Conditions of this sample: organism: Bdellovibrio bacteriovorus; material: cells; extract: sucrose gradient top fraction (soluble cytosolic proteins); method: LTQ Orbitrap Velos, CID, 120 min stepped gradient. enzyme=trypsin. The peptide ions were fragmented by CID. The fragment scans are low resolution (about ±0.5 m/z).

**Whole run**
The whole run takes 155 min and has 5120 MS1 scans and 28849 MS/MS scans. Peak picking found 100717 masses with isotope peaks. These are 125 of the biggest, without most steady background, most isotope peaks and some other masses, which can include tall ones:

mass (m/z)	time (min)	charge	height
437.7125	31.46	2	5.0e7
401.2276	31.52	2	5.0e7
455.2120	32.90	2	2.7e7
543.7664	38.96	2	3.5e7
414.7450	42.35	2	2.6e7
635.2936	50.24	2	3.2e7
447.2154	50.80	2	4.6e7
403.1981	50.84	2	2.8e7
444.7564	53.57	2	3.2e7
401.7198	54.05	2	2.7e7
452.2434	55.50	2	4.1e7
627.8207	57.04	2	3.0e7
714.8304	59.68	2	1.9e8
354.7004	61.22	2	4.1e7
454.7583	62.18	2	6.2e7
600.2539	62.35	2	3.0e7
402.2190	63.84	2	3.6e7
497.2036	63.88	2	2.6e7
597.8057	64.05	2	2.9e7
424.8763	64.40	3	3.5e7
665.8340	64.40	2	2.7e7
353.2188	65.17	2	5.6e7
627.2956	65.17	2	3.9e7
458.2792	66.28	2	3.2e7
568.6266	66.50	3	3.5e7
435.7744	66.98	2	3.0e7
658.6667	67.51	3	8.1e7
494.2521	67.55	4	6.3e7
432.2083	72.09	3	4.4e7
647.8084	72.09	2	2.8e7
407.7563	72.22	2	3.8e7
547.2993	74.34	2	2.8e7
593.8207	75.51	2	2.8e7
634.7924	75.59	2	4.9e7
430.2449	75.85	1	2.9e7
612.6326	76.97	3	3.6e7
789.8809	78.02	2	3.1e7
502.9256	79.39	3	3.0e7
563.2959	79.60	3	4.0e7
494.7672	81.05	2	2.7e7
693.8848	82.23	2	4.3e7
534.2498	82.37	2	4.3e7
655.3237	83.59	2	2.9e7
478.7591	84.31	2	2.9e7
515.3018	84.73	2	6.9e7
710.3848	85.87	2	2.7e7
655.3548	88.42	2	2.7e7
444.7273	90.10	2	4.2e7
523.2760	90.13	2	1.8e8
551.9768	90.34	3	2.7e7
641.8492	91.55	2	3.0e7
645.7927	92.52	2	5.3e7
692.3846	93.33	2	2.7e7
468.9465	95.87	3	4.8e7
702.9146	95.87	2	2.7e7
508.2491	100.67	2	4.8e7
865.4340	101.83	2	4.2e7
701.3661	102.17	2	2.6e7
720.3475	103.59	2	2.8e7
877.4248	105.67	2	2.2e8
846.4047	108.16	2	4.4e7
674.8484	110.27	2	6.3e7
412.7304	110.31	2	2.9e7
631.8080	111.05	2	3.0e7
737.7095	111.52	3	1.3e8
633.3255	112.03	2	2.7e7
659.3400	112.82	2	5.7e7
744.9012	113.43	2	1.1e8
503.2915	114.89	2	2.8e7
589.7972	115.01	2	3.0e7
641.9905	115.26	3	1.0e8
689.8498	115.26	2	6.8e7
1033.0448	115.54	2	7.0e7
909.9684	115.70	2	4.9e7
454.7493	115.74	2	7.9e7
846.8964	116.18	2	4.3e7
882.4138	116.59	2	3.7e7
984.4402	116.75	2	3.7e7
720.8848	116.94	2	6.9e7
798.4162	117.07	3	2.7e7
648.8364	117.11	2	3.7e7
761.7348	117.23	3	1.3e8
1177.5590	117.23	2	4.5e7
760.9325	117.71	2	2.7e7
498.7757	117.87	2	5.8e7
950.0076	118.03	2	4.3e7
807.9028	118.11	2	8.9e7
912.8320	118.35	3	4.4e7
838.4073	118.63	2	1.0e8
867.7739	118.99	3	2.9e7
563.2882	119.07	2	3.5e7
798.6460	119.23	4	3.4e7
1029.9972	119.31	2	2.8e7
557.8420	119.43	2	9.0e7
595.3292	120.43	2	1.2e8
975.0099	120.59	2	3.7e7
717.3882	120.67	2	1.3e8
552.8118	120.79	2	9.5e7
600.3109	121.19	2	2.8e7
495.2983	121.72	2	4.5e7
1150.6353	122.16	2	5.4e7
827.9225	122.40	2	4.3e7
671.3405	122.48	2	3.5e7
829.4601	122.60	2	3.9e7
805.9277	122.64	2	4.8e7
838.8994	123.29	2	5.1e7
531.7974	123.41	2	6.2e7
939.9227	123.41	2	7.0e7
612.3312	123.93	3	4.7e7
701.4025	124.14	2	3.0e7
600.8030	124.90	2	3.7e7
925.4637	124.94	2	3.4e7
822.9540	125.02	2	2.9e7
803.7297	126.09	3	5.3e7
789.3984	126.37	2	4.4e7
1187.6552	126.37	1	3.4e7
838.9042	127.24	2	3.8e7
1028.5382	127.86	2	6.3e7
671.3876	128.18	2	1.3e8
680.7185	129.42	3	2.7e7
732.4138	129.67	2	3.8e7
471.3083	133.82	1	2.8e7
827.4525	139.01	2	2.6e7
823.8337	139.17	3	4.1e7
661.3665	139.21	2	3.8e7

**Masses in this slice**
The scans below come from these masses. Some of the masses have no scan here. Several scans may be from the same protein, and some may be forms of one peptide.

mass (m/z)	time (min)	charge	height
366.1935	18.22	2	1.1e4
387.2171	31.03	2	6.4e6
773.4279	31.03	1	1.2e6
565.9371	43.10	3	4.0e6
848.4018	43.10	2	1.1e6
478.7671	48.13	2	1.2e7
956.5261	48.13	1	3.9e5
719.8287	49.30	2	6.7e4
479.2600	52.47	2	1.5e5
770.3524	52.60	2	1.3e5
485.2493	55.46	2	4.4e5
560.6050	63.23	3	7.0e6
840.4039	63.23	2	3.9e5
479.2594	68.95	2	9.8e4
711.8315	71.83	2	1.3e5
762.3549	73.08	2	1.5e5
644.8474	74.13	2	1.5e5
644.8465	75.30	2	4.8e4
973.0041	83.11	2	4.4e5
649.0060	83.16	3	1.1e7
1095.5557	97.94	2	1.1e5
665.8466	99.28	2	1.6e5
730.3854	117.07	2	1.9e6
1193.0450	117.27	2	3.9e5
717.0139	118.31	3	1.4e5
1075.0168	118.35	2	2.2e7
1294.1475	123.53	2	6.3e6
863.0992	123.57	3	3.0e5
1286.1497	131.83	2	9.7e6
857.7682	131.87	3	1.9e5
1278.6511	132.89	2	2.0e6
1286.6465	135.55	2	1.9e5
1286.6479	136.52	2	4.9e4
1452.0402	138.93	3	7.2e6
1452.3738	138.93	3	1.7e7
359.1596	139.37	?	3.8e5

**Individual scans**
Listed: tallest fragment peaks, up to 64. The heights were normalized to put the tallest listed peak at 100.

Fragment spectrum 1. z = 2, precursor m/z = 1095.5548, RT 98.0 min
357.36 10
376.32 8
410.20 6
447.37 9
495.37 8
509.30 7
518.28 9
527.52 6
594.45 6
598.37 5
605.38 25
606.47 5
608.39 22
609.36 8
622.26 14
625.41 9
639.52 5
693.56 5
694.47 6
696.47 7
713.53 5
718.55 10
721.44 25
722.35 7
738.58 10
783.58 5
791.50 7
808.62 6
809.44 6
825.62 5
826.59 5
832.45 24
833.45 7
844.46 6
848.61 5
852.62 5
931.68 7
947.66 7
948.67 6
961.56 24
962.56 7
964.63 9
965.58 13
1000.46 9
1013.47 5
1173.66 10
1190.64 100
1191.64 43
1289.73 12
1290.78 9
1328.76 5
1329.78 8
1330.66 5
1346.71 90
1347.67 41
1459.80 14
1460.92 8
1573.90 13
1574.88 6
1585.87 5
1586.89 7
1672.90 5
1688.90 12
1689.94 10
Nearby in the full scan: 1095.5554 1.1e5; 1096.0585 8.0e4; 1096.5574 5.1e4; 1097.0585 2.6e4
Candidate: LTSTVDNLGVTQENLSAANSR
Certainty: 99%
Ions assigned: {"y3": 376.32, "y4": 447.37, "y5": 518.28, "y6": 605.38, "y6 iso1": 606.47, "b7-H2O": 713.53, "y7": 718.55, "y14-H2O 2+": 721.44, "b8-H2O": 826.59, "y8": 832.45, "y8 iso1": 833.45, "b8": 844.46, "y9": 961.56, "y9 iso1": 962.56, "b10": 1000.46, "y11-NH3": 1173.66, "y11": 1190.64, "y11 iso1": 1191.64, "y12": 1289.73, "y12 iso1": 1290.78, "y13-H2O": 1328.76, "y13-NH3": 1329.78, "y13-NH3 iso1": 1330.66, "y13": 1346.71, "y13 iso1": 1347.67, "y14": 1459.80, "y14 iso1": 1460.92, "y15": 1573.90, "y15 iso1": 1574.88, "b15": 1585.87, "b16": 1672.90, "y16": 1688.90, "y16 iso1": 1689.94}

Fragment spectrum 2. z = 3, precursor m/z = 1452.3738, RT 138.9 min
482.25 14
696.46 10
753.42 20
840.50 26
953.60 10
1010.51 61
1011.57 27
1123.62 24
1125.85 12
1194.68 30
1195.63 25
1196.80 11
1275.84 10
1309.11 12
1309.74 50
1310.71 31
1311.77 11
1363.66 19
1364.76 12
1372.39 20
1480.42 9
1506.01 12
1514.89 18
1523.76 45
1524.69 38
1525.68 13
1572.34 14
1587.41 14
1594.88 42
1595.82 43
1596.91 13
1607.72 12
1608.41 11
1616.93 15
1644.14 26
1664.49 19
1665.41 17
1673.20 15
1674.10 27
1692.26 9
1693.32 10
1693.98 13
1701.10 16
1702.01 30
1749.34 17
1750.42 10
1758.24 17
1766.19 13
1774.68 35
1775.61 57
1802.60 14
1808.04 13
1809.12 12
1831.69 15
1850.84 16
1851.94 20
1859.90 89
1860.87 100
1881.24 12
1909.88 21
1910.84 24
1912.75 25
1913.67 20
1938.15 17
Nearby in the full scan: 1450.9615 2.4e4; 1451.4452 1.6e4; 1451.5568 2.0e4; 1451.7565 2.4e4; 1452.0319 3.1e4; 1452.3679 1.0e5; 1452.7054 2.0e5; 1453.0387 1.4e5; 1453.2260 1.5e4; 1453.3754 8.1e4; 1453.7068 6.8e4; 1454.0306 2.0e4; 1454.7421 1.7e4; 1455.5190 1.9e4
Candidate: FDFQVGLFNNSEEDRISFN(deam)ASENVATLDALGLSGVDFSTK
Certainty: 45%
Could also be: FDFQVGLFNNSEEDRISFNASEN(deam)VATLDALGLSGVDFSTK, probability 30%
Ions assigned under the best match: {"y4": 482.25, "y6": 696.46, "y7": 753.42, "y8": 840.50, "y9": 953.60, "y10": 1010.51, "y10 iso1": 1011.57, "y11": 1123.62, "y12": 1194.68, "y12 iso1": 1195.63, "y13": 1309.74, "y13 iso1": 1310.71, "b24-H2O 2+": 1372.39, "b27-H2O 2+": 1514.89, "y15 or b27 2+": 1523.76, "b28-H2O 2+": 1572.34, "y30 2+": 1587.41, "y16": 1594.88, "y16 iso1": 1595.82, "b29 2+": 1616.93, "y31 2+": 1644.14, "b30-H2O 2+": 1664.49, "b30 2+": 1673.20, "y17": 1693.98, "b31 2+": 1702.01, "b32-H2O 2+": 1749.34, "b32 2+": 1758.24, "y33 2+": 1774.68, "y18": 1808.04, "y18 iso1": 1809.12, "y34 2+": 1831.69, "y35 2+": 1859.90, "y36 2+": 1909.88}

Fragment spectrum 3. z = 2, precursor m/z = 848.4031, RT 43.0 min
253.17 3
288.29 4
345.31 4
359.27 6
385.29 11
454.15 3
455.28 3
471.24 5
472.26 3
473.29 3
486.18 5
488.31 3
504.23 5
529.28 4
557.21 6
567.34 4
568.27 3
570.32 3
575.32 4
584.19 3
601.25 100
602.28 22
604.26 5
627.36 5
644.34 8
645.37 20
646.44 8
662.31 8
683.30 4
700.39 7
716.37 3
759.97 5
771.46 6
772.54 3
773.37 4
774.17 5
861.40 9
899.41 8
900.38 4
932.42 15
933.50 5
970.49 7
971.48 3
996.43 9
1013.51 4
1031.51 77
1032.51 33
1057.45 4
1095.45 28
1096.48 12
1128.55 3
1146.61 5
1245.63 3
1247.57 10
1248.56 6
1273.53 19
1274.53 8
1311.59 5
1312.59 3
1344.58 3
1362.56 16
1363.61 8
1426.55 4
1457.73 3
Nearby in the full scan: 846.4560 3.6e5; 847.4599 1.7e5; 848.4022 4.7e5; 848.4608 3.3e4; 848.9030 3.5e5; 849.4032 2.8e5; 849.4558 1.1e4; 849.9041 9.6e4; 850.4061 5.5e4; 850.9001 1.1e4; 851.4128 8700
Candidate: IRDTDVAQASSEM(ox)TR
Certainty: 99%
Ions assigned: {"b2-NH3": 253.17, "b3": 385.29, "b4": 486.18, "b5-NH3": 584.19, "b5": 601.25, "b5 iso1": 602.28, "b6-NH3": 683.30, "b6": 700.39, "b7": 771.46, "b7 iso1": 772.54, "b8": 899.41, "b8 iso1": 900.38, "b9": 970.49, "b9 iso1": 971.48, "y9": 996.43, "b10": 1057.45, "y10": 1095.45, "y10 iso1": 1096.48, "a12": 1245.63, "b12": 1273.53, "b12 iso1": 1274.53, "y12": 1311.59, "y12 iso1": 1312.59, "y13": 1426.55}

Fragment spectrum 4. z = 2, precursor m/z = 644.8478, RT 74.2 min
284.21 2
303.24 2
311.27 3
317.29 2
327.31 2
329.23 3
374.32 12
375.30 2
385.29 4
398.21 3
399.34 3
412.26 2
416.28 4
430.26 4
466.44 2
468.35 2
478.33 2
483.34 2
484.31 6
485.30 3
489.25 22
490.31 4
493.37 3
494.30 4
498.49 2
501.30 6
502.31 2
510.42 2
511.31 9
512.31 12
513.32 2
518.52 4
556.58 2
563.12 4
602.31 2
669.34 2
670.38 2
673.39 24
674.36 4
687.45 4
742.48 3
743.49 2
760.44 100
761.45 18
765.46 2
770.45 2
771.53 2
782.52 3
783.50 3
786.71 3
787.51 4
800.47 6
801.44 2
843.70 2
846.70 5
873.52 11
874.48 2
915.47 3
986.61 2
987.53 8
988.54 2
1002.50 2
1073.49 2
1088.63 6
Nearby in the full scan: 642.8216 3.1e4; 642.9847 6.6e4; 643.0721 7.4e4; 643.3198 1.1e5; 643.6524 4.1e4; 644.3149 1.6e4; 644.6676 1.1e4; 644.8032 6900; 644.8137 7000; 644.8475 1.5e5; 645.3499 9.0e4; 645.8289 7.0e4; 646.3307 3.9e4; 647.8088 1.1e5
Candidate: VTTNISALN(deam)AQR
Certainty: 75%
Could also be: VTTNISAIN(deam)AQR, probability 25%
Ions assigned under the best match: {"b3-H2O": 284.21, "y2": 303.24, "y3": 374.32, "y3 iso1": 375.30, "b4-H2O": 398.21, "b4": 416.28, "y4": 489.25, "y4 iso1": 490.31, "y9 2+": 494.30, "a5": 501.30, "b5-H2O": 511.31, "b5-NH3": 512.31, "b5-NH3 iso1": 513.32, "y5": 602.31, "b7-H2O": 669.34, "b7-NH3": 670.38, "y6": 673.39, "y6 iso1": 674.36, "b7": 687.45, "y7-H2O": 742.48, "y7": 760.44, "y7 iso1": 761.45, "b8-H2O": 782.52, "b8-NH3": 783.50, "b8": 800.47, "b8 iso1": 801.44, "y8": 873.52, "y8 iso1": 874.48, "b9": 915.47, "b10": 986.61, "y9": 987.53, "y9 iso1": 988.54, "y10": 1088.63}

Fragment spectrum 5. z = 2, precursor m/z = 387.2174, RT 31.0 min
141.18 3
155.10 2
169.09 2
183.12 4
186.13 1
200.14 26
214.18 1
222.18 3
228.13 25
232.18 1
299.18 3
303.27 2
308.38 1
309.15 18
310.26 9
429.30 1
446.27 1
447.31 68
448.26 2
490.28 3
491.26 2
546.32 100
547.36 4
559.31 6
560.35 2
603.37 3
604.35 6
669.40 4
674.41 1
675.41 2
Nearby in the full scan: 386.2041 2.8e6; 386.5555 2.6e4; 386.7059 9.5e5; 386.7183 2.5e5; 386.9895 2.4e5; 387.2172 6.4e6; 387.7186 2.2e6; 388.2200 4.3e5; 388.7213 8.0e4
Candidate: NLVGSQR
Certainty: 95%
Ions assigned: {"a2": 200.14, "b2": 228.13, "a3": 299.18, "b3-H2O": 309.15, "y4": 447.31, "y4 iso1": 448.26, "y5": 546.32, "y5 iso1": 547.36}

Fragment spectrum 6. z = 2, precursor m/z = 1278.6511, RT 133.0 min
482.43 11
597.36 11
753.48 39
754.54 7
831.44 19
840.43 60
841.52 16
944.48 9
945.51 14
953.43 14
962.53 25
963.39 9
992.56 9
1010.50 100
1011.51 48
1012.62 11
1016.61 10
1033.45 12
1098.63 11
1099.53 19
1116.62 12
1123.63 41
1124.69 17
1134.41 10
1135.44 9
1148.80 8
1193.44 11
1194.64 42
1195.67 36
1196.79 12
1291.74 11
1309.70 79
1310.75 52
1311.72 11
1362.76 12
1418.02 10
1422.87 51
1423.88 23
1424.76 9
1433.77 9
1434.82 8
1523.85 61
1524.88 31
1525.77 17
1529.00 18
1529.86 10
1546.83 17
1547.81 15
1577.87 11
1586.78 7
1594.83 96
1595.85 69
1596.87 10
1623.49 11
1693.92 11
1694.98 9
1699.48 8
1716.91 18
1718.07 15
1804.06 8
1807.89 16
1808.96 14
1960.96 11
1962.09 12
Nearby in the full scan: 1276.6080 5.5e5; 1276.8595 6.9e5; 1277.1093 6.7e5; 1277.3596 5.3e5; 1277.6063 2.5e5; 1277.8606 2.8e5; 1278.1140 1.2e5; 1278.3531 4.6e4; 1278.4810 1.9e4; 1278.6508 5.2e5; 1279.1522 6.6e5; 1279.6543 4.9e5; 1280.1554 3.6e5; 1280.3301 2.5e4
Candidate: ISFNASENVATLDALGLSGVDFSTK
Certainty: 99%
Ions assigned: {"y4": 482.43, "y5": 597.36, "y7": 753.48, "y7 iso1": 754.54, "y8": 840.43, "y8 iso1": 841.52, "b9-H2O": 944.48, "b9-NH3": 945.51, "y9": 953.43, "b9": 962.53, "b9 iso1": 963.39, "y10-H2O": 992.56, "y10": 1010.50, "y10 iso1": 1011.51, "b10-NH3": 1016.61, "b10": 1033.45, "b11-H2O": 1116.62, "y11": 1123.63, "y11 iso1": 1124.69, "y12": 1194.64, "y12 iso1": 1195.67, "y13-H2O": 1291.74, "y13": 1309.70, "y13 iso1": 1310.75, "b13": 1362.76, "y14": 1422.87, "y14 iso1": 1423.88, "b14": 1433.77, "b14 iso1": 1434.82, "y15": 1523.85, "y15 iso1": 1524.88, "b15": 1546.83, "b15 iso1": 1547.81, "y16-NH3": 1577.87, "b16-NH3": 1586.78, "y16": 1594.83, "y16 iso1": 1595.85, "y17": 1693.92, "y17 iso1": 1694.98, "b17": 1716.91, "b17 iso1": 1718.07, "b18": 1804.06, "y18": 1807.89, "y18 iso1": 1808.96}

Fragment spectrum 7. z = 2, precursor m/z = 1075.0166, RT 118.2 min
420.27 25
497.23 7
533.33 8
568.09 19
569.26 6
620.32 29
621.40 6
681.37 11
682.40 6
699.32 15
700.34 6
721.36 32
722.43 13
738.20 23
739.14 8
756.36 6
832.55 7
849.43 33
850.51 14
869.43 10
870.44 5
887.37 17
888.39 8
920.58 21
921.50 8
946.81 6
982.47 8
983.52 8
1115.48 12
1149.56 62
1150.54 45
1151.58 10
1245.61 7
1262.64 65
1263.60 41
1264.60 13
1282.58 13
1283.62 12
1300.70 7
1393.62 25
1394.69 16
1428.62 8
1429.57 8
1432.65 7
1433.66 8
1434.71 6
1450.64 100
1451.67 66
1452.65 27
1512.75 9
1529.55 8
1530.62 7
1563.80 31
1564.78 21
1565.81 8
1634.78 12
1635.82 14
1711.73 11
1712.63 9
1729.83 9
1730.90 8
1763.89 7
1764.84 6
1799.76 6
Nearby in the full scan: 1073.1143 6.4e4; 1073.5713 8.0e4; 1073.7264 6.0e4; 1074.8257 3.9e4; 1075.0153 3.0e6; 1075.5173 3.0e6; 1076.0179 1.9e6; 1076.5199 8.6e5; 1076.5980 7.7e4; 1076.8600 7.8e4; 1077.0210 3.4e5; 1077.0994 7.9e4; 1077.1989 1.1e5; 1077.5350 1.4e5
Candidate: EGAQEALGMLDNAQTSISGTR
Certainty: 99%
Ions assigned: {"y4": 420.27, "b5-H2O": 497.23, "y5": 533.33, "b6-H2O": 568.09, "y6": 620.32, "y6 iso1": 621.40, "b7-H2O": 681.37, "b7": 699.32, "b7 iso1": 700.34, "y7": 721.36, "y7 iso1": 722.43, "b8-H2O": 738.20, "b8-H2O iso1": 739.14, "b8": 756.36, "y8-NH3": 832.55, "y8": 849.43, "y8 iso1": 850.51, "b9-H2O": 869.43, "b9": 887.37, "b9 iso1": 888.39, "y9": 920.58, "y9 iso1": 921.50, "b10-H2O": 982.47, "b10-NH3": 983.52, "b11": 1115.48, "y11": 1149.56, "y11 iso1": 1150.54, "y12-NH3": 1245.61, "y12": 1262.64, "y12 iso1": 1263.60, "b13-H2O": 1282.58, "b13-H2O iso1": 1283.62, "b13": 1300.70, "y13": 1393.62, "y13 iso1": 1394.69, "b14": 1428.62, "b14 iso1": 1429.57, "y14-H2O": 1432.65, "y14-NH3": 1433.66, "y14-NH3 iso1": 1434.71, "y14": 1450.64, "y14 iso1": 1451.67, "b15-NH3": 1512.75, "b15": 1529.55, "b15 iso1": 1530.62, "y15": 1563.80, "y15 iso1": 1564.78, "y16": 1634.78, "y16 iso1": 1635.82, "b17-H2O": 1711.73, "b17-H2O iso1": 1712.63, "b17": 1729.83, "b17 iso1": 1730.90, "y17": 1763.89, "y17 iso1": 1764.84, "b18-NH3": 1799.76}

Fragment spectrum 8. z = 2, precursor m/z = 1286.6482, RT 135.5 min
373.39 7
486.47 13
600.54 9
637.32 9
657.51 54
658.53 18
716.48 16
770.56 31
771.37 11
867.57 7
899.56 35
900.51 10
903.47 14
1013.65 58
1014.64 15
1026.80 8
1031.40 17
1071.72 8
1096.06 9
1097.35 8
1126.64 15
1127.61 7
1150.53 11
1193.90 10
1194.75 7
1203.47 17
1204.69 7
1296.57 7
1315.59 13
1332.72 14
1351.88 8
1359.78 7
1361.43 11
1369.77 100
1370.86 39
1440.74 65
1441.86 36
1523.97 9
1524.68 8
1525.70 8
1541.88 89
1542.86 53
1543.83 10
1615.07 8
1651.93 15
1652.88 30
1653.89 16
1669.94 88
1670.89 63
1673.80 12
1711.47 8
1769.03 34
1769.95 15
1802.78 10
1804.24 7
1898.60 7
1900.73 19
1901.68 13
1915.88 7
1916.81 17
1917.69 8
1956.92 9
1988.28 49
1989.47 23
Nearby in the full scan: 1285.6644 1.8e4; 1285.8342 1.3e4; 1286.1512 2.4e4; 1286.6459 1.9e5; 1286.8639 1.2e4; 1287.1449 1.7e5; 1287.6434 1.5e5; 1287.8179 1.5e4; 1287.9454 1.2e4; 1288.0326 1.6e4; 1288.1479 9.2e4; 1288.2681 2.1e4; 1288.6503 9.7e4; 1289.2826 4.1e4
Candidate: NAN(deam)DGISMVQTAEGGLNEIGNIVVR
Certainty: 40%
Could also be: N(deam)ANDGISMVQTAEGGLNEIGNIVVR, probability 30%; NANDGISMVQ(deam)TAEGGLNEIGNIVVR, probability 10%
Ions assigned under the best match: {"y3": 373.39, "y4": 486.47, "y5": 600.54, "y6": 657.51, "y6 iso1": 658.53, "y7": 770.56, "y7 iso1": 771.37, "y8": 899.56, "y8 iso1": 900.51, "b9": 903.47, "y9": 1013.65, "y9 iso1": 1014.64, "b10": 1031.40, "y10": 1126.64, "y10 iso1": 1127.61, "b12": 1203.47, "b13-NH3": 1315.59, "b13": 1332.72, "y13": 1369.77, "y13 iso1": 1370.86, "y14": 1440.74, "y14 iso1": 1441.86, "y15": 1541.88, "y15 iso1": 1542.86, "y16-H2O": 1651.93, "y16-NH3": 1652.88, "y16-NH3 iso1": 1653.89, "y16": 1669.94, "y16 iso1": 1670.89, "b17": 1673.80, "y17": 1769.03, "y17 iso1": 1769.95, "b18": 1802.78, "b19": 1915.88}

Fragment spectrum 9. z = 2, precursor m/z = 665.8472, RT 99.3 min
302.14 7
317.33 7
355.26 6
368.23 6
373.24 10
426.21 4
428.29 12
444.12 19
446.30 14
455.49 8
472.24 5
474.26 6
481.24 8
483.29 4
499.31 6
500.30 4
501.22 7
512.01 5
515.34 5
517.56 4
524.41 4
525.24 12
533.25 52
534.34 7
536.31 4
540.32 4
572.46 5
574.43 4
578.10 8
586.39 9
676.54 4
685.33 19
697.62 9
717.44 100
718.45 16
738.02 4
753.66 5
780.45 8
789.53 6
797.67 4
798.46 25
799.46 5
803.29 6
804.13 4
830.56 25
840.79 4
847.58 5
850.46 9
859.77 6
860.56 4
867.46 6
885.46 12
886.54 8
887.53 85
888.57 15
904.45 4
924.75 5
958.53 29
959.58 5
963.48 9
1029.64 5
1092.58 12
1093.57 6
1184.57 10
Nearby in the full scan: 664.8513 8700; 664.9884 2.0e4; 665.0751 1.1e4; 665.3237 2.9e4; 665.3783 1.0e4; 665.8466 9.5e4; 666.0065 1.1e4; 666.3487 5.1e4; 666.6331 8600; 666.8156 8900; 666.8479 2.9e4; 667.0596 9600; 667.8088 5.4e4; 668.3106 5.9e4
Candidate: ADDAAGLAISEGLK
Certainty: 99%
Ions assigned: {"b3": 302.14, "y3": 317.33, "b4-H2O": 355.26, "b4": 373.24, "b5-H2O": 426.21, "y4-H2O": 428.29, "b5": 444.12, "y4": 446.30, "b6-H2O": 483.29, "b6": 501.22, "y5": 533.25, "y5 iso1": 534.34, "b8": 685.33, "y7": 717.44, "y7 iso1": 718.45, "b9-H2O": 780.45, "b9": 798.46, "b9 iso1": 799.46, "y8": 830.56, "b10-H2O": 867.46, "b10": 885.46, "b10 iso1": 886.54, "y9": 887.53, "y9 iso1": 888.57, "y10": 958.53, "y10 iso1": 959.58, "y11": 1029.64, "b13": 1184.57}

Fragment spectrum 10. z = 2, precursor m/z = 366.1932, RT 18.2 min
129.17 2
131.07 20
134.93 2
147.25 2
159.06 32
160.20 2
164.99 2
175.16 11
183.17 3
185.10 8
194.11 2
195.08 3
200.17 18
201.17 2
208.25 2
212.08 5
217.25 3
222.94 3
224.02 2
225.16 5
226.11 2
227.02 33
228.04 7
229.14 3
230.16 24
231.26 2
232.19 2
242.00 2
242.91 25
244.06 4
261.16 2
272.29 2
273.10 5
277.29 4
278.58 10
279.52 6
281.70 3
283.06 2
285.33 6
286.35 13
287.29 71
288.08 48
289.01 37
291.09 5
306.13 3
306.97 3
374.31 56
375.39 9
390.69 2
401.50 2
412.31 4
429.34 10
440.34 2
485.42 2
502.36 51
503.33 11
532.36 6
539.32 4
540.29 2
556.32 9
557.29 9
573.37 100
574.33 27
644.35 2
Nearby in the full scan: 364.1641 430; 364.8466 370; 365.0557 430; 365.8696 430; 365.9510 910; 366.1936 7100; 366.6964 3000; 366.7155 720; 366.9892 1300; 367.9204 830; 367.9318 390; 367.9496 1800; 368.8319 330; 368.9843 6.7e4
Candidate: SAAQAQR
Certainty: 99%
Ions assigned: {"a2": 131.07, "b2": 159.06, "y1": 175.16, "b3-H2O": 212.08, "b3": 230.16, "y5 2+": 287.29, "y3": 374.31, "y3 iso1": 375.39, "b5-NH3": 412.31, "b5": 429.34, "y4": 502.36, "y4 iso1": 503.33, "b6-H2O": 539.32, "y5-NH3": 556.32, "y5": 573.37, "y5 iso1": 574.33, "y6": 644.35}

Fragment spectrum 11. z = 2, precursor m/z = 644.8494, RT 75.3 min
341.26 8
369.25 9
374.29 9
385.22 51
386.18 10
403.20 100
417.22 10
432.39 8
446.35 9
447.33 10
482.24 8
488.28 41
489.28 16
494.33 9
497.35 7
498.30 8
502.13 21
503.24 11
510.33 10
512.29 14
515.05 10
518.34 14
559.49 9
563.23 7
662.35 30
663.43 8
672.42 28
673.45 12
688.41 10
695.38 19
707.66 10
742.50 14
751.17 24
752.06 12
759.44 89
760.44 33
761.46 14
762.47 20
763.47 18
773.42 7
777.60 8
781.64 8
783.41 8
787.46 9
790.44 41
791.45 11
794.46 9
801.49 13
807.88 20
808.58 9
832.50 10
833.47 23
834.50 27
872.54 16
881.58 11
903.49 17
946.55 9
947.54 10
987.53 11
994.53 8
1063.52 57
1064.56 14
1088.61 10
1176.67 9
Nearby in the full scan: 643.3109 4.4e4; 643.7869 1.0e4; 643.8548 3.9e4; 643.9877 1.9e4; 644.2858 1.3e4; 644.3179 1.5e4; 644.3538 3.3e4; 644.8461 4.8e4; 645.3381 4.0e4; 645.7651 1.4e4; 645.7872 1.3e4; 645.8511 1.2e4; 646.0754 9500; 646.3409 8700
Candidate: VTTN(deam)ISALNAQR
Certainty: 75%
Could also be: VTTN(deam)ISAINAQR, probability 25%
Ions assigned under the best match: {"y3": 374.29, "b4": 417.22, "y4": 488.28, "y4 iso1": 489.28, "y9 2+": 494.33, "b5-H2O": 512.29, "y6": 672.42, "y6 iso1": 673.45, "b7": 688.41, "y7": 759.44, "y7 iso1": 760.44, "a8": 773.42, "b8-H2O": 783.41, "b8": 801.49, "y8": 872.54, "y9": 987.53, "y10": 1088.61}

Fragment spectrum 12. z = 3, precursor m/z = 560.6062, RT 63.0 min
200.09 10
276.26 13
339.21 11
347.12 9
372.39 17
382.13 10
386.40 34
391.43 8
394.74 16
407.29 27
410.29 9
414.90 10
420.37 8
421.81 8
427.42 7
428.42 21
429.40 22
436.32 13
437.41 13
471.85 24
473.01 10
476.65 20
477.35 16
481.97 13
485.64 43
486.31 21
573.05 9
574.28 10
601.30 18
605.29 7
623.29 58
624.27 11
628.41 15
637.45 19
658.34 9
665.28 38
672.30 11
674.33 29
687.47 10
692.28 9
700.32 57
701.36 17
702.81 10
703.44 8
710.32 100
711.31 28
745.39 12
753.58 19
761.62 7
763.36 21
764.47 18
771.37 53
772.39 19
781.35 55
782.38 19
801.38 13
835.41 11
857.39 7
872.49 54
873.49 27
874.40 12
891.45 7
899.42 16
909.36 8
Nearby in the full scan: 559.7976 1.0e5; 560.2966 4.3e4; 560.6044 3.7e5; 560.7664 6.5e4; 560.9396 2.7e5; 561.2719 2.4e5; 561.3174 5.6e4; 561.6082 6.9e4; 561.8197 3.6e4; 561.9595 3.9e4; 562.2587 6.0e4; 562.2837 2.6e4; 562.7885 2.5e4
Compared with scan 3, this peptide measures about 15.99 Da lighter. Recurring here: scan 3's b4, b5, b6, b7 and b8.
Candidate: IRDTDVAQASSEMTR
Certainty: 99%
Ions assigned: {"y2": 276.26, "b7 2+": 386.40, "y7 2+": 391.43, "y3": 407.29, "b9 2+": 485.64, "b4": 486.31, "b11 2+": 573.05, "b5": 601.30, "y5-H2O": 605.29, "y5": 623.29, "y5 iso1": 624.27, "b12-H2O 2+": 628.41, "b12 2+": 637.45, "y6-H2O": 692.28, "b6": 700.32, "b6 iso1": 701.36, "b13 2+": 702.81, "y6": 710.32, "y6 iso1": 711.31, "b14 2+": 753.58, "b7": 771.37, "b7 iso1": 772.39, "y7": 781.35, "y7 iso1": 782.38, "y8-H2O": 891.45, "b8": 899.42, "y8": 909.36}

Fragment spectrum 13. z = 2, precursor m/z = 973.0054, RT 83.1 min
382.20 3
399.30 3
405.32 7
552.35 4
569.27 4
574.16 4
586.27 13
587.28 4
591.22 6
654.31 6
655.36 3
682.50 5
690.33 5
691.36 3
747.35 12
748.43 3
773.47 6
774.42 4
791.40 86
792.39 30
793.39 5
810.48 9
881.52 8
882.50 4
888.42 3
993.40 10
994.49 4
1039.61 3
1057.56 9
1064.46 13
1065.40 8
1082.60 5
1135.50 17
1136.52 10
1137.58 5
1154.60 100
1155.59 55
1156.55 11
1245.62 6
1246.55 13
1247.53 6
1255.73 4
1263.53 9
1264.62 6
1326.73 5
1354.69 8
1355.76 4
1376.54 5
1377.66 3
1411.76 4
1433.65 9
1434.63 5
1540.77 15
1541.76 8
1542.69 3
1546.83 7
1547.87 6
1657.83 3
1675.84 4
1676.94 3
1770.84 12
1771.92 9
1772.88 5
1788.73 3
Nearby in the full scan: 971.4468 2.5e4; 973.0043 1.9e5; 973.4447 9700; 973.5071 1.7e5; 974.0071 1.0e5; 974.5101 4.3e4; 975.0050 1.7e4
Candidate: LRELGIQAASDTVGETER
Certainty: 99%
Ions assigned: {"b3-NH3": 382.20, "b3": 399.30, "y3": 405.32, "b5-NH3": 552.35, "b5": 569.27, "y5-NH3": 574.16, "y5": 591.22, "a6": 654.31, "b6": 682.50, "y6": 690.33, "y7": 791.40, "y7 iso1": 792.39, "b7": 810.48, "b8": 881.52, "b8 iso1": 882.50, "y8-H2O": 888.42, "y9": 993.40, "y9 iso1": 994.49, "b10": 1039.61, "y10": 1064.46, "y10 iso1": 1065.40, "y11": 1135.50, "y11 iso1": 1136.52, "b11": 1154.60, "b11 iso1": 1155.59, "y12-H2O": 1245.62, "y12-NH3": 1246.55, "y12-NH3 iso1": 1247.53, "b12": 1255.73, "y12": 1263.53, "y12 iso1": 1264.62, "a13": 1326.73, "b13": 1354.69, "b13 iso1": 1355.76, "y13": 1376.54, "y13 iso1": 1377.66, "b14": 1411.76, "y14": 1433.65, "y14 iso1": 1434.63, "b15": 1540.77, "b15 iso1": 1541.76, "y15": 1546.83, "y15 iso1": 1547.87, "y16-H2O": 1657.83, "y16": 1675.84, "y16 iso1": 1676.94, "b17": 1770.84, "b17 iso1": 1771.92}

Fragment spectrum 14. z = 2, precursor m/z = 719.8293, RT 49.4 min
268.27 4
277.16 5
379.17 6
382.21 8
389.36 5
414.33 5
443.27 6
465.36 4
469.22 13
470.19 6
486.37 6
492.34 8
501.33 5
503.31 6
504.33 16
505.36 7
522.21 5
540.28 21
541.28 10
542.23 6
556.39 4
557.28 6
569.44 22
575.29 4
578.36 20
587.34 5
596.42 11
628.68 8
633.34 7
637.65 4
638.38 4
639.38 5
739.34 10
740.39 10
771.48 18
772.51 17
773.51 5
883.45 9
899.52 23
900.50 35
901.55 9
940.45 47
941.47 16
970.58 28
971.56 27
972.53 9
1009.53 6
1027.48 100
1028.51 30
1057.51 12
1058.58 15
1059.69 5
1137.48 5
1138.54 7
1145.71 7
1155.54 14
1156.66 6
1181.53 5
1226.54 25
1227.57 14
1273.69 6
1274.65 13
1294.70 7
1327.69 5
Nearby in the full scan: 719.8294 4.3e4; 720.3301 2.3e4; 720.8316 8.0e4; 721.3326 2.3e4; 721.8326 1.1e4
Compared with scan 3, this peptide measures about 257.15 Da lighter. Recurring here: that scan's b4, b7, b8, b9, b10 and b12. Shifted by that mass: scan 3's y9 to 739.34 (y7 here).
Candidate: IRDTDVAQASSEM(ox)
Certainty: 99%
Ions assigned: {"y2-H2O": 277.16, "y3": 382.21, "y4": 469.22, "b4": 486.37, "y5-H2O": 522.21, "y5": 540.28, "y5 iso1": 541.28, "y7": 739.34, "b7": 771.48, "b8": 899.52, "b9": 970.58, "b10": 1057.51, "b12": 1273.69}

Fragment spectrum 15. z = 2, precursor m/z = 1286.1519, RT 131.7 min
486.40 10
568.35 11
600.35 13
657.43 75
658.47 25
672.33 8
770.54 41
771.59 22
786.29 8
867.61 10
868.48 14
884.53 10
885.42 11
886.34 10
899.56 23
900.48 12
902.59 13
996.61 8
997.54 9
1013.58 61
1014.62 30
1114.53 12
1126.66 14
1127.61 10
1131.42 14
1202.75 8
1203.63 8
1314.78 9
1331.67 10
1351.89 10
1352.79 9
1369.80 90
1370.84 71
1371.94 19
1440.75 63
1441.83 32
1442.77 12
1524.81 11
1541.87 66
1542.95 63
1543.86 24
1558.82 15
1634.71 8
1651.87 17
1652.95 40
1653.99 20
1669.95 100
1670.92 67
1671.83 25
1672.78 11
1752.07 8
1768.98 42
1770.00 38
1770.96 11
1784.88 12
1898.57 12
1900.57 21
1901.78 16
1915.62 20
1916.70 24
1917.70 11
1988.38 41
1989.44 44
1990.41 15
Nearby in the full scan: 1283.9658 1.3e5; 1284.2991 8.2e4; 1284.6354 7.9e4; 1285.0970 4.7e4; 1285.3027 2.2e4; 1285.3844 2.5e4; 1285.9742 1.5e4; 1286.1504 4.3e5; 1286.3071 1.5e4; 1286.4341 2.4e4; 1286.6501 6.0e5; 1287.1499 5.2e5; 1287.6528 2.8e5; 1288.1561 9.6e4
Candidate: NANDGISMVQTAEGGLNEIGNIVVR
Certainty: 99%
Ions assigned: {"y4": 486.40, "b6-NH3": 568.35, "y5": 600.35, "y6": 657.43, "y6 iso1": 658.47, "b7": 672.33, "y7": 770.54, "b8-NH3": 786.29, "b9-NH3": 885.42, "y8": 899.56, "y8 iso1": 900.48, "y9-NH3": 996.61, "y9": 1013.58, "y9 iso1": 1014.62, "b11-NH3": 1114.53, "y10": 1126.66, "y10 iso1": 1127.61, "b11": 1131.42, "b13": 1331.67, "y13": 1369.80, "y13 iso1": 1370.84, "y14": 1440.75, "y14 iso1": 1441.83, "y15-NH3": 1524.81, "y15": 1541.87, "y15 iso1": 1542.95, "b16": 1558.82, "y16-H2O": 1651.87, "y16": 1669.95, "y16 iso1": 1670.92, "y17": 1768.98, "y17 iso1": 1770.00, "b18-NH3": 1784.88}

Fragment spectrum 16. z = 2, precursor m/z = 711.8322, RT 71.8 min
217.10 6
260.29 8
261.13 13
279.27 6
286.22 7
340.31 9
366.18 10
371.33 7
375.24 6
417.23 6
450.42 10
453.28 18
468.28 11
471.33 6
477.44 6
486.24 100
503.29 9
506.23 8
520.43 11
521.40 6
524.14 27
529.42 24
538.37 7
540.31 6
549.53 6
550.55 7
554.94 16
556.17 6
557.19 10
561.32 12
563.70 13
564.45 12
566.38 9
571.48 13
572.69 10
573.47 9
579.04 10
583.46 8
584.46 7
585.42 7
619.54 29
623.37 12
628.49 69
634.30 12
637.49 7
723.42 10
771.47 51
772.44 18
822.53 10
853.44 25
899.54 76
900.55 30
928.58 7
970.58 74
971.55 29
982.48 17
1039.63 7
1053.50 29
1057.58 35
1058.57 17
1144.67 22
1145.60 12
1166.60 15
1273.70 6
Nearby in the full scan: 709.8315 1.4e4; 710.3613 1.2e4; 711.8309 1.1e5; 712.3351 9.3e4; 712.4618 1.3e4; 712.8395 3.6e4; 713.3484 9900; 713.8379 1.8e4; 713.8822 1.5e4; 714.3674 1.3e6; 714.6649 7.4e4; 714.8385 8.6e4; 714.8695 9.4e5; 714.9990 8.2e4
Against scan 14, the neutral mass is about 15.99 Da lighter. Shared peaks include that scan's b4, b7, b8, b9, b10 and b12. Shifted by that mass: scan 14's y3 to 366.18, y4 to 453.28, y5 to 524.14, y7 to 723.42.
Candidate: IRDTDVAQASSEM
Certainty: 99%
Ions assigned: {"y2-H2O": 261.13, "y2": 279.27, "y3": 366.18, "b8 2+": 450.42, "y4": 453.28, "b4-H2O": 468.28, "b4": 486.24, "y5-H2O": 506.23, "y5": 524.14, "b10 2+": 529.42, "b5-H2O": 583.46, "b12-H2O 2+": 628.49, "y6-H2O": 634.30, "b12 2+": 637.49, "y7": 723.42, "b7": 771.47, "b7 iso1": 772.44, "y8": 822.53, "b8": 899.54, "b8 iso1": 900.55, "b9": 970.58, "b9 iso1": 971.55, "b10-H2O": 1039.63, "b10": 1057.58, "b10 iso1": 1058.57, "b11": 1144.67, "b11 iso1": 1145.60, "b12": 1273.70}

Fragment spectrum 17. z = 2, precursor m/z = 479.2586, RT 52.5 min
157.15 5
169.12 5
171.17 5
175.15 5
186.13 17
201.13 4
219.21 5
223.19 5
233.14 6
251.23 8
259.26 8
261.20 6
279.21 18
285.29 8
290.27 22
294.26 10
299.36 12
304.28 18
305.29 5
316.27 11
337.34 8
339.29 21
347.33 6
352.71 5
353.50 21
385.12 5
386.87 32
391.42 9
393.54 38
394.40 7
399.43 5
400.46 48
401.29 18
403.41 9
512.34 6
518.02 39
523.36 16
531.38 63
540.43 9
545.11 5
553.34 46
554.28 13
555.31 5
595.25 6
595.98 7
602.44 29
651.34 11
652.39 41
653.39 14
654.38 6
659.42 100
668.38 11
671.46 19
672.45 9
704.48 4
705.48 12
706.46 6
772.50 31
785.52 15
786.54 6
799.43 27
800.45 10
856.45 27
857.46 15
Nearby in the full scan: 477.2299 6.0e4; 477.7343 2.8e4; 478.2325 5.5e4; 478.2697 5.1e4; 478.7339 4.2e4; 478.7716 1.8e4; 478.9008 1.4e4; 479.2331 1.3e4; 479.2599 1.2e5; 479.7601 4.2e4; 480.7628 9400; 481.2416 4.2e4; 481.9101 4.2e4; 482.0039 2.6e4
Candidate: ANLGALQN(deam)R
Certainty: 98%
Ions assigned: {"y1-H2O": 157.15, "b2-NH3": 169.12, "y1": 175.15, "b2": 186.13, "y2": 290.27, "b3": 299.36, "b4-NH3": 339.29, "y7 2+": 386.87, "b6-NH3": 523.36, "y4": 531.38, "b6": 540.43, "y5": 602.44, "b7-NH3": 651.34, "y6": 659.42, "b7": 668.38, "y7": 772.50}

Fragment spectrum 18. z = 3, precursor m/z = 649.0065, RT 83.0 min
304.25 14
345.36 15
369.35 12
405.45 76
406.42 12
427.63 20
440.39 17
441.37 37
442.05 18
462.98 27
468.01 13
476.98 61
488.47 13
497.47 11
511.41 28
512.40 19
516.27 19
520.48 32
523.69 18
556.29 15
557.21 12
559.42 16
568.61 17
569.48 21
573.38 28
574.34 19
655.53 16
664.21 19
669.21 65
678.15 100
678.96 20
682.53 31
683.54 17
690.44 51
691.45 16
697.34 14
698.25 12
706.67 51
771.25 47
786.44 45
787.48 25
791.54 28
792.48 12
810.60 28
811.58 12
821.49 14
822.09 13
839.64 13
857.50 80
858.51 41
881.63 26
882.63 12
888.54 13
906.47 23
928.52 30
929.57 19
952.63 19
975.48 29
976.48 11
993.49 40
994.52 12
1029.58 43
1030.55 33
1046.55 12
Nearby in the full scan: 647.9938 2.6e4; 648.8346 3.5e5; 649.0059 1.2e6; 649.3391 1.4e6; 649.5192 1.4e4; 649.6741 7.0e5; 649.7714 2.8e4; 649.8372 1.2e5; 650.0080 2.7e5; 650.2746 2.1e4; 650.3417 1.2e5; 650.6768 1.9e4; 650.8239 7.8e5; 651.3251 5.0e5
Same neutral mass as scan 13, in a different charge state and at about the same time. Shared peaks include that scan's b5, b6, b7, b8, y3, y6, y7 and y9.
Candidate: LRELGIQAASDTVGETER
Certainty: 99%
Ions assigned: {"y2": 304.25, "y3": 405.45, "y3 iso1": 406.42, "b8 2+": 441.37, "b9-H2O 2+": 468.01, "b9 2+": 476.98, "y9 2+": 497.47, "b10-H2O 2+": 511.41, "b10 2+": 520.48, "y11 2+": 568.61, "b5": 569.48, "y5-H2O": 573.38, "b13 2+": 678.15, "b6": 682.53, "b6 iso1": 683.54, "y6": 690.44, "y6 iso1": 691.45, "b14 2+": 706.67, "b15 2+": 771.25, "y7": 791.54, "y7 iso1": 792.48, "b7": 810.60, "b7 iso1": 811.58, "b16 2+": 821.49, "b8": 881.63, "b8 iso1": 882.63, "y8-H2O": 888.54, "y8": 906.47, "b9": 952.63, "y9": 993.49, "y9 iso1": 994.52}

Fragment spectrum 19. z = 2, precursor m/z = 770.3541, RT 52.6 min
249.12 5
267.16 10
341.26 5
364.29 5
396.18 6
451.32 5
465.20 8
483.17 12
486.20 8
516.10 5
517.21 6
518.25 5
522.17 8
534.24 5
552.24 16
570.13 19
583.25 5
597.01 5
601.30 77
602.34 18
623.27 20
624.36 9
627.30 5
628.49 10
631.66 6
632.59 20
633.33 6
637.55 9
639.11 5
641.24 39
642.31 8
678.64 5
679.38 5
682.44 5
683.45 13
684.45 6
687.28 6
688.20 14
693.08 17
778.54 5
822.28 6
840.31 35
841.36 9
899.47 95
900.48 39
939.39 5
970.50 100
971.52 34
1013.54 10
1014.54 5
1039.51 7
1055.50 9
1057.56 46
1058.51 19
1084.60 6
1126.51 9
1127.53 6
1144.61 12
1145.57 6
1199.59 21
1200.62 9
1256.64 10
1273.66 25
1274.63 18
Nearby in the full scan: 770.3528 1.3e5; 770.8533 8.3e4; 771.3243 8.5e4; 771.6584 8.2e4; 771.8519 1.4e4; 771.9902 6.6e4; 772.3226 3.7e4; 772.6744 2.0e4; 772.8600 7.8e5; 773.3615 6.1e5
Against scan 14, the neutral mass is about 101.05 Da heavier. Shared peaks include scan 14's b4, b8, b9, b10 and b12. Moved by the same mass: scan 14's y3 to 483.17 (y4 here), y4 to 570.13 (y5 here), y5 to 641.24 (y6 here), y7 to 840.31 (y8 here).
Candidate: IRDTDVAQASSEM(ox)T
Certainty: 99%
Ions assigned: {"y2-H2O": 249.12, "y2": 267.16, "y3": 396.18, "y4-H2O": 465.20, "y4": 483.17, "b4": 486.20, "y5-H2O": 552.24, "y5": 570.13, "b5-H2O": 583.25, "b5": 601.30, "b5 iso1": 602.34, "y6-H2O": 623.27, "y6-H2O iso1": 624.36, "b12 2+": 637.55, "y6": 641.24, "y6 iso1": 642.31, "b6-H2O": 682.44, "b6-NH3": 683.45, "b6-NH3 iso1": 684.45, "y8-H2O": 822.28, "y8": 840.31, "y8 iso1": 841.36, "b8": 899.47, "b8 iso1": 900.48, "y9": 939.39, "b9": 970.50, "b9 iso1": 971.52, "b10-H2O": 1039.51, "b10": 1057.56, "b10 iso1": 1058.51, "b11-H2O": 1126.51, "b11": 1144.61, "b11 iso1": 1145.57, "b12-NH3": 1256.64, "b12": 1273.66, "b12 iso1": 1274.63}

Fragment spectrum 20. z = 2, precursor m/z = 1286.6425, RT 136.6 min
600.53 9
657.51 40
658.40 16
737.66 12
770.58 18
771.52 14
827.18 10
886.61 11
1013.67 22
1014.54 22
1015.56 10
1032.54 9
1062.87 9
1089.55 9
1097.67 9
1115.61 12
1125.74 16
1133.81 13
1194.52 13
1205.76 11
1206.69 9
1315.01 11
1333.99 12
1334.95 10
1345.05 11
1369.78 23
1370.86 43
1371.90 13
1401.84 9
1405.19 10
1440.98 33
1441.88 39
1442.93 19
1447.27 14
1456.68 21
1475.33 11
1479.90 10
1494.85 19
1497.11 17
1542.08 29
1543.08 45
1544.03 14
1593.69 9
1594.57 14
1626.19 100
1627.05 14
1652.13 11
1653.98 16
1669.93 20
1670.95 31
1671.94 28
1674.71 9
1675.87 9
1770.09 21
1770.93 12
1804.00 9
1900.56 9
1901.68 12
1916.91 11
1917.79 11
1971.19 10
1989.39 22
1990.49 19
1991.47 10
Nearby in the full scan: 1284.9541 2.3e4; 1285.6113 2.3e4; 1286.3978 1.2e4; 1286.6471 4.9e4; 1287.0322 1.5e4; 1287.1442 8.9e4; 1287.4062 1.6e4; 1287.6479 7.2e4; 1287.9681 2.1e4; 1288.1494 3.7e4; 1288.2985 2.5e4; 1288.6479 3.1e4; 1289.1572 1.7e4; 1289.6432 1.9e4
Compared with scan 15, this peptide measures about 0.98 Da heavier. Shared peaks include that scan's y5, y6 and y7.
Candidate: NANDGISMVQTAEGGLN(deam)EIGNIVVR
Certainty: 55%
Could also be: NANDGISMVQTAEGGLNEIGN(deam)IVVR, probability 10%; NANDGISMVQ(deam)TAEGGLNEIGNIVVR, probability 5%; NAN(deam)DGISMVQTAEGGLNEIGNIVVR, probability 5%
Ions assigned under the best match: {"y5": 600.53, "y6": 657.51, "y6 iso1": 658.40, "y7": 770.58, "b10-NH3": 1013.67, "y9": 1014.54, "y9 iso1": 1015.56, "y13": 1370.86, "y13 iso1": 1371.90, "y14": 1441.88, "y14 iso1": 1442.93, "y15": 1543.08, "y15 iso1": 1544.03, "y16-NH3": 1653.98, "y16": 1670.95, "y16 iso1": 1671.94, "y17": 1770.09, "y17 iso1": 1770.93}

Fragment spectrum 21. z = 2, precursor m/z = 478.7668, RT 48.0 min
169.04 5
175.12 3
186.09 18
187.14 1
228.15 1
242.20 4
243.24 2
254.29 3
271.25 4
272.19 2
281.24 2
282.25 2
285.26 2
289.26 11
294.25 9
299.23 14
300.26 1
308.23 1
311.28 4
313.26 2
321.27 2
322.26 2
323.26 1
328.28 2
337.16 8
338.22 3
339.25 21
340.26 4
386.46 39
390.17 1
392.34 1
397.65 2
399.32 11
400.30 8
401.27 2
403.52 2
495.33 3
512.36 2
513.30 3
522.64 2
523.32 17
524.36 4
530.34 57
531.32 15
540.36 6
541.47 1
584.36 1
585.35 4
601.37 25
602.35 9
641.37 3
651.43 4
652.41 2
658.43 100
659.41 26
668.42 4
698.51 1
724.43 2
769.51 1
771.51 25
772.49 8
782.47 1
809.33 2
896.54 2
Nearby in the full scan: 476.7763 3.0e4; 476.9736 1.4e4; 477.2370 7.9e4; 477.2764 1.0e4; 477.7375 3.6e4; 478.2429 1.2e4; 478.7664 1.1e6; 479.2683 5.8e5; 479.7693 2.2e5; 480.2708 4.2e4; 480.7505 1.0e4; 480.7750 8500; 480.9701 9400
Relative to scan 17, this peptide measures about 0.98 Da lighter. The peaks in common include that scan's b2, b3, b6, b7, y1 and y7 2+.
Candidate: ANLGALQNR
Certainty: 99%
Ions assigned: {"b2-NH3": 169.04, "y1": 175.12, "b2": 186.09, "b3-H2O": 281.24, "y2": 289.26, "b3": 299.23, "a4": 328.28, "b4-NH3": 339.25, "y7 2+": 386.46, "a5 or y3-H2O": 399.32, "y4-NH3": 513.30, "b6-NH3": 523.32, "b6-NH3 iso1": 524.36, "y4": 530.34, "y4 iso1": 531.32, "b6": 540.36, "b6 iso1": 541.47, "y5": 601.37, "y5 iso1": 602.35, "y6-NH3": 641.37, "b7-NH3": 651.43, "b7-NH3 iso1": 652.41, "y6": 658.43, "y6 iso1": 659.41, "b7": 668.42, "y7": 771.51, "y7 iso1": 772.49}

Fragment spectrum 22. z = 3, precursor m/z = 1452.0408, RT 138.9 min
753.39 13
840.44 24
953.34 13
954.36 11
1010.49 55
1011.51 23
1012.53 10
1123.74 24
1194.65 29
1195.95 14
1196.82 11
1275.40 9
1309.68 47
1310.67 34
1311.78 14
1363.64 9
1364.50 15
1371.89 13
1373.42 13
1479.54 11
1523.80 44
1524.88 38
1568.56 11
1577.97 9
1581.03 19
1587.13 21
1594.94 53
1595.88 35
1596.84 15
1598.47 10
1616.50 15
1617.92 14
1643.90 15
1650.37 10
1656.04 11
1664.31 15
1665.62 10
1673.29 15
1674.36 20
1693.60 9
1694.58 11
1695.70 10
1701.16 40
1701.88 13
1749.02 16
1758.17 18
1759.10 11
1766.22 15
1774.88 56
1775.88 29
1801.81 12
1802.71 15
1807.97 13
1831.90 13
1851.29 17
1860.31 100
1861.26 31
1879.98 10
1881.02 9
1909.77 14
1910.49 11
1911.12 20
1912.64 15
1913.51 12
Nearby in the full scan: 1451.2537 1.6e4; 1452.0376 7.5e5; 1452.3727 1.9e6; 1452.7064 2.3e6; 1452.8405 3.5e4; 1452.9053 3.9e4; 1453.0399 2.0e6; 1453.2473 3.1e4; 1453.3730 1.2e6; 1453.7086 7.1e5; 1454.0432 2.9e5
Against scan 6, this peptide measures about 1797.81 Da heavier. Shared peaks include scan 6's y8, y10, y11, y12, y13, y15, y16 and y18.
Candidate: FDFQVGLFNNSEEDRISFNASENVATLDALGLSGVDFSTK
Certainty: 90%
Ions assigned: {"y7": 753.39, "y8": 840.44, "y10": 1010.49, "y10 iso1": 1011.51, "y11": 1123.74, "y12": 1194.65, "y13": 1309.68, "y13 iso1": 1310.67, "b24-H2O 2+": 1371.89, "y15": 1523.80, "y15 iso1": 1524.88, "b28 2+": 1581.03, "y30 2+": 1587.13, "y16": 1594.94, "y16 iso1": 1595.88, "b29 2+": 1616.50, "y31 2+": 1643.90, "y32 2+ or b31 2+": 1701.16, "b32-H2O 2+": 1749.02, "b32 2+": 1758.17, "y18": 1807.97}

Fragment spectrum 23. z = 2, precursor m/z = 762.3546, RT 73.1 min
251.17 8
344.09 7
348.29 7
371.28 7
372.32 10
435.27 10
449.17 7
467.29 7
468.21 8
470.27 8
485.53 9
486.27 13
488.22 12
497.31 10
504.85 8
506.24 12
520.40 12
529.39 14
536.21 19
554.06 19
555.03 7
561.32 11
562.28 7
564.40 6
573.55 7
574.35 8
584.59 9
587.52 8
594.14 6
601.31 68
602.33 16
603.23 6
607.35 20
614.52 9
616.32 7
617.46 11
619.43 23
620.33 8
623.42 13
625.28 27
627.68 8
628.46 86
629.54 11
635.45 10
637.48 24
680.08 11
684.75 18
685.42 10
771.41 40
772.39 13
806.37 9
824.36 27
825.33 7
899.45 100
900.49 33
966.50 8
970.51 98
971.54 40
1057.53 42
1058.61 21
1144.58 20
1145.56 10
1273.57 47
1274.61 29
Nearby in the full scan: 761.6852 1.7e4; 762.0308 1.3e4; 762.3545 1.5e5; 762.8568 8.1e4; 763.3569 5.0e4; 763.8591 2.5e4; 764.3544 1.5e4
Relative to scan 19, the neutral mass is about 16.00 Da lighter. Recurring here: scan 19's b4, b5, b8, b9, b10, b11, b12 and b12 2+. Shifted by that mass: that scan's y2 to 251.17, y4 to 467.29, y6 to 625.28, y8 to 824.36.
Candidate: IRDTDVAQASSEMT
Certainty: 99%
Ions assigned: {"y2": 251.17, "y4-H2O": 449.17, "y4": 467.29, "b4-H2O": 468.21, "b4": 486.27, "b10 2+": 529.39, "y5-H2O": 536.21, "b5": 601.31, "b5 iso1": 602.33, "y6-H2O": 607.35, "y6": 625.28, "b12 2+": 637.48, "b7": 771.41, "b7 iso1": 772.39, "y8-H2O": 806.37, "y8": 824.36, "y8 iso1": 825.33, "b8": 899.45, "b8 iso1": 900.49, "b9": 970.51, "b9 iso1": 971.54, "b10": 1057.53, "b10 iso1": 1058.61, "b11": 1144.58, "b11 iso1": 1145.56, "b12": 1273.57, "b12 iso1": 1274.61}

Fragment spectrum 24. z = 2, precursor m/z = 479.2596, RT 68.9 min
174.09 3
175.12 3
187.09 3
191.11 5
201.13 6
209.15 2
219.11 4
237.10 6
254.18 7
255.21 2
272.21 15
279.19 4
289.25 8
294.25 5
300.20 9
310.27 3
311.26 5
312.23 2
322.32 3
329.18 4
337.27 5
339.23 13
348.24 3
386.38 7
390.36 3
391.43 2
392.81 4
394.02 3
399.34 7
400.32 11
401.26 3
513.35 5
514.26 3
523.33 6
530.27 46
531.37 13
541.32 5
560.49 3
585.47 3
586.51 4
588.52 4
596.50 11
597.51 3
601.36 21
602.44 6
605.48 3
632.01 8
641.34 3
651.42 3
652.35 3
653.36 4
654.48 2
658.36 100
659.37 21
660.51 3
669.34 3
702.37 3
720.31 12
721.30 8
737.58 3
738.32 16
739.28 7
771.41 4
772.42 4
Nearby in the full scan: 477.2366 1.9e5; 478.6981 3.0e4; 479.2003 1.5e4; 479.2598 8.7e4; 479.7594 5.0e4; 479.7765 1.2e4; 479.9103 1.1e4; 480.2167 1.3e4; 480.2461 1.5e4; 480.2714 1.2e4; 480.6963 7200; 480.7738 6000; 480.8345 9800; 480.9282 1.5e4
Compared with scan 21, this peptide measures about 0.99 Da heavier. The peaks in common include that scan's y1, y2, y4, y5, y6 and y7.
Candidate: AN(deam)LGALQNR
Certainty: 98%
Ions assigned: {"y1": 175.12, "b2": 187.09, "a3": 272.21, "y2": 289.25, "b3": 300.20, "b4-H2O": 339.23, "a5 or y3-NH3": 400.32, "b6-H2O": 523.33, "y4": 530.27, "y4 iso1": 531.37, "b6": 541.32, "y5": 601.36, "y5 iso1": 602.44, "b7-H2O": 651.42, "b7-NH3": 652.35, "y6": 658.36, "y6 iso1": 659.37, "b7": 669.34, "y7": 771.41}

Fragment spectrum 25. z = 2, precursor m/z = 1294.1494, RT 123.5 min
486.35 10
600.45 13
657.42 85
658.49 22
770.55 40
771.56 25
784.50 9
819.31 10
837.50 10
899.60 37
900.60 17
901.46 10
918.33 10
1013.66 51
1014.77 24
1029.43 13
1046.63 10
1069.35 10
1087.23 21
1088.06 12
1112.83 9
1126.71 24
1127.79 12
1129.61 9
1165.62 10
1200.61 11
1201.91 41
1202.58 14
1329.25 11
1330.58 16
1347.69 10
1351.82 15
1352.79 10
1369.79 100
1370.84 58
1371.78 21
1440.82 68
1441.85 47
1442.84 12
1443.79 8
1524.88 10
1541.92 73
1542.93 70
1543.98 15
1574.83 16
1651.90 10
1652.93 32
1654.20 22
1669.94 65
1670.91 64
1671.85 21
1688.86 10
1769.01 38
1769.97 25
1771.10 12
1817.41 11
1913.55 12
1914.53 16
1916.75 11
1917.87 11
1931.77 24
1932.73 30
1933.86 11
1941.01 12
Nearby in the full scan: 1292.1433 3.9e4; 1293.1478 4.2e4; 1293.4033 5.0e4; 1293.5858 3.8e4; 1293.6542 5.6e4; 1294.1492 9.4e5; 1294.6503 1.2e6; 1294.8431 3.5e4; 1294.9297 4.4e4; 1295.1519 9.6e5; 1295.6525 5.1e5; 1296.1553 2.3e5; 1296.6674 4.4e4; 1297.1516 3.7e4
Relative to scan 15, this peptide measures about 15.99 Da heavier. Shared peaks include that scan's y8, y9, y10, y13, y14, y15, y16 and y17. Moved by the same mass: that scan's b13 to 1347.69, b16 to 1574.83.
Candidate: NANDGISM(ox)VQTAEGGLNEIGNIVVR
Certainty: 99%
Ions assigned: {"y4": 486.35, "y5": 600.45, "y6": 657.42, "y6 iso1": 658.49, "y7": 770.55, "y7 iso1": 771.56, "b8": 819.31, "y8": 899.60, "y8 iso1": 900.60, "b9": 918.33, "y9": 1013.66, "y9 iso1": 1014.77, "b10-NH3": 1029.43, "b10": 1046.63, "y21 2+": 1087.23, "y10": 1126.71, "y10 iso1": 1127.79, "b11-H2O": 1129.61, "y11-H2O": 1165.62, "b12-H2O": 1200.61, "y23 2+": 1201.91, "b13-NH3": 1330.58, "b13": 1347.69, "y13-H2O": 1351.82, "y13": 1369.79, "y13 iso1": 1370.84, "y14": 1440.82, "y14 iso1": 1441.85, "y15-NH3": 1524.88, "y15": 1541.92, "y15 iso1": 1542.93, "b16": 1574.83, "y16-H2O": 1651.90, "y16-NH3": 1652.93, "y16": 1669.94, "y16 iso1": 1670.91, "b17": 1688.86, "y17": 1769.01, "y17 iso1": 1769.97}

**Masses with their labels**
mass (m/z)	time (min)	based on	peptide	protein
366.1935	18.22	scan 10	SAAQAQR	fliC5
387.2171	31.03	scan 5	NLVGSQR	fliC5
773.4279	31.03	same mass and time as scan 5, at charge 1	NLVGSQR	fliC5
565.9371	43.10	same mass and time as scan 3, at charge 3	IRDTDVAQASSEM(ox)TR	fliC5
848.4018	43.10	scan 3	IRDTDVAQASSEM(ox)TR	fliC5
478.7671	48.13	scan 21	ANLGALQNR	fliC5
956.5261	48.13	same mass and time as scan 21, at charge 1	ANLGALQNR	fliC5
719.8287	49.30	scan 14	IRDTDVAQASSEM(ox)	fliC5
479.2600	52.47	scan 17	ANLGALQN(deam)R	fliC5
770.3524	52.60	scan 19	IRDTDVAQASSEM(ox)T	fliC5
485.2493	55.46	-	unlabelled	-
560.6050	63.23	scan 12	IRDTDVAQASSEMTR	fliC5
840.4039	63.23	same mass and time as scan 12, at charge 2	IRDTDVAQASSEMTR	fliC5
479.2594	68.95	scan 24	AN(deam)LGALQNR	fliC5
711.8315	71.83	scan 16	IRDTDVAQASSEM	fliC5
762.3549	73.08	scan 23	IRDTDVAQASSEMT	fliC5
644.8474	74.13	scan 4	VTTNISALN(deam)AQR (I or L uncertain)	fliC5
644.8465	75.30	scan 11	VTTN(deam)ISALNAQR (I or L uncertain)	fliC5
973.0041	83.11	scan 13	LRELGIQAASDTVGETER	fliC5
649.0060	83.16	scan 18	LRELGIQAASDTVGETER	fliC5
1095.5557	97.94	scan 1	LTSTVDNLGVTQENLSAANSR	a variant or close relative of fliC5
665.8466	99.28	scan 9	ADDAAGLAISEGLK	fliC5
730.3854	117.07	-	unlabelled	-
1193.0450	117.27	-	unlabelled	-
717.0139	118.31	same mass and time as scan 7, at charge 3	EGAQEALGMLDNAQTSISGTR	fliC5
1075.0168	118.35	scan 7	EGAQEALGMLDNAQTSISGTR	fliC5
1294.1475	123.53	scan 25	NANDGISM(ox)VQTAEGGLNEIGNIVVR	fliC5
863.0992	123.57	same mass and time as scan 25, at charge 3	NANDGISM(ox)VQTAEGGLNEIGNIVVR	fliC5
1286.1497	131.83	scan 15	NANDGISMVQTAEGGLNEIGNIVVR	fliC5
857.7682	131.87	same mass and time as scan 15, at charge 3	NANDGISMVQTAEGGLNEIGNIVVR	fliC5
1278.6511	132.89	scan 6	ISFNASENVATLDALGLSGVDFSTK	fliC5
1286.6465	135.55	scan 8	NAN(deam)DGISMVQTAEGGLNEIGNIVVR (only a guess)	fliC5, if the peptide is right
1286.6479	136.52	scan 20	NANDGISMVQTAEGGLN(deam)EIGNIVVR (uncertain)	fliC5, if the peptide is right
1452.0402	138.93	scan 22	FDFQVGLFNNSEEDRISFNASENVATLDALGLSGVDFSTK	fliC5
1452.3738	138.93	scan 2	FDFQVGLFNNSEEDRISFN(deam)ASENVATLDALGLSGVDFSTK (only a guess)	fliC5, if the peptide is right
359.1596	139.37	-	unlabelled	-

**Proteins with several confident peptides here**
- Scans 1, 3, 4, 5, 6, 7, 9, 10, 11, 12, 13, 14, 15, 16, 17, 18, 19, 21, 22, 23, 24 and 25: 14 peptides of Flagellin (fliC5, Q6H8R3) or of its close relatives. Scans 2, 8 and 20 may belong here too.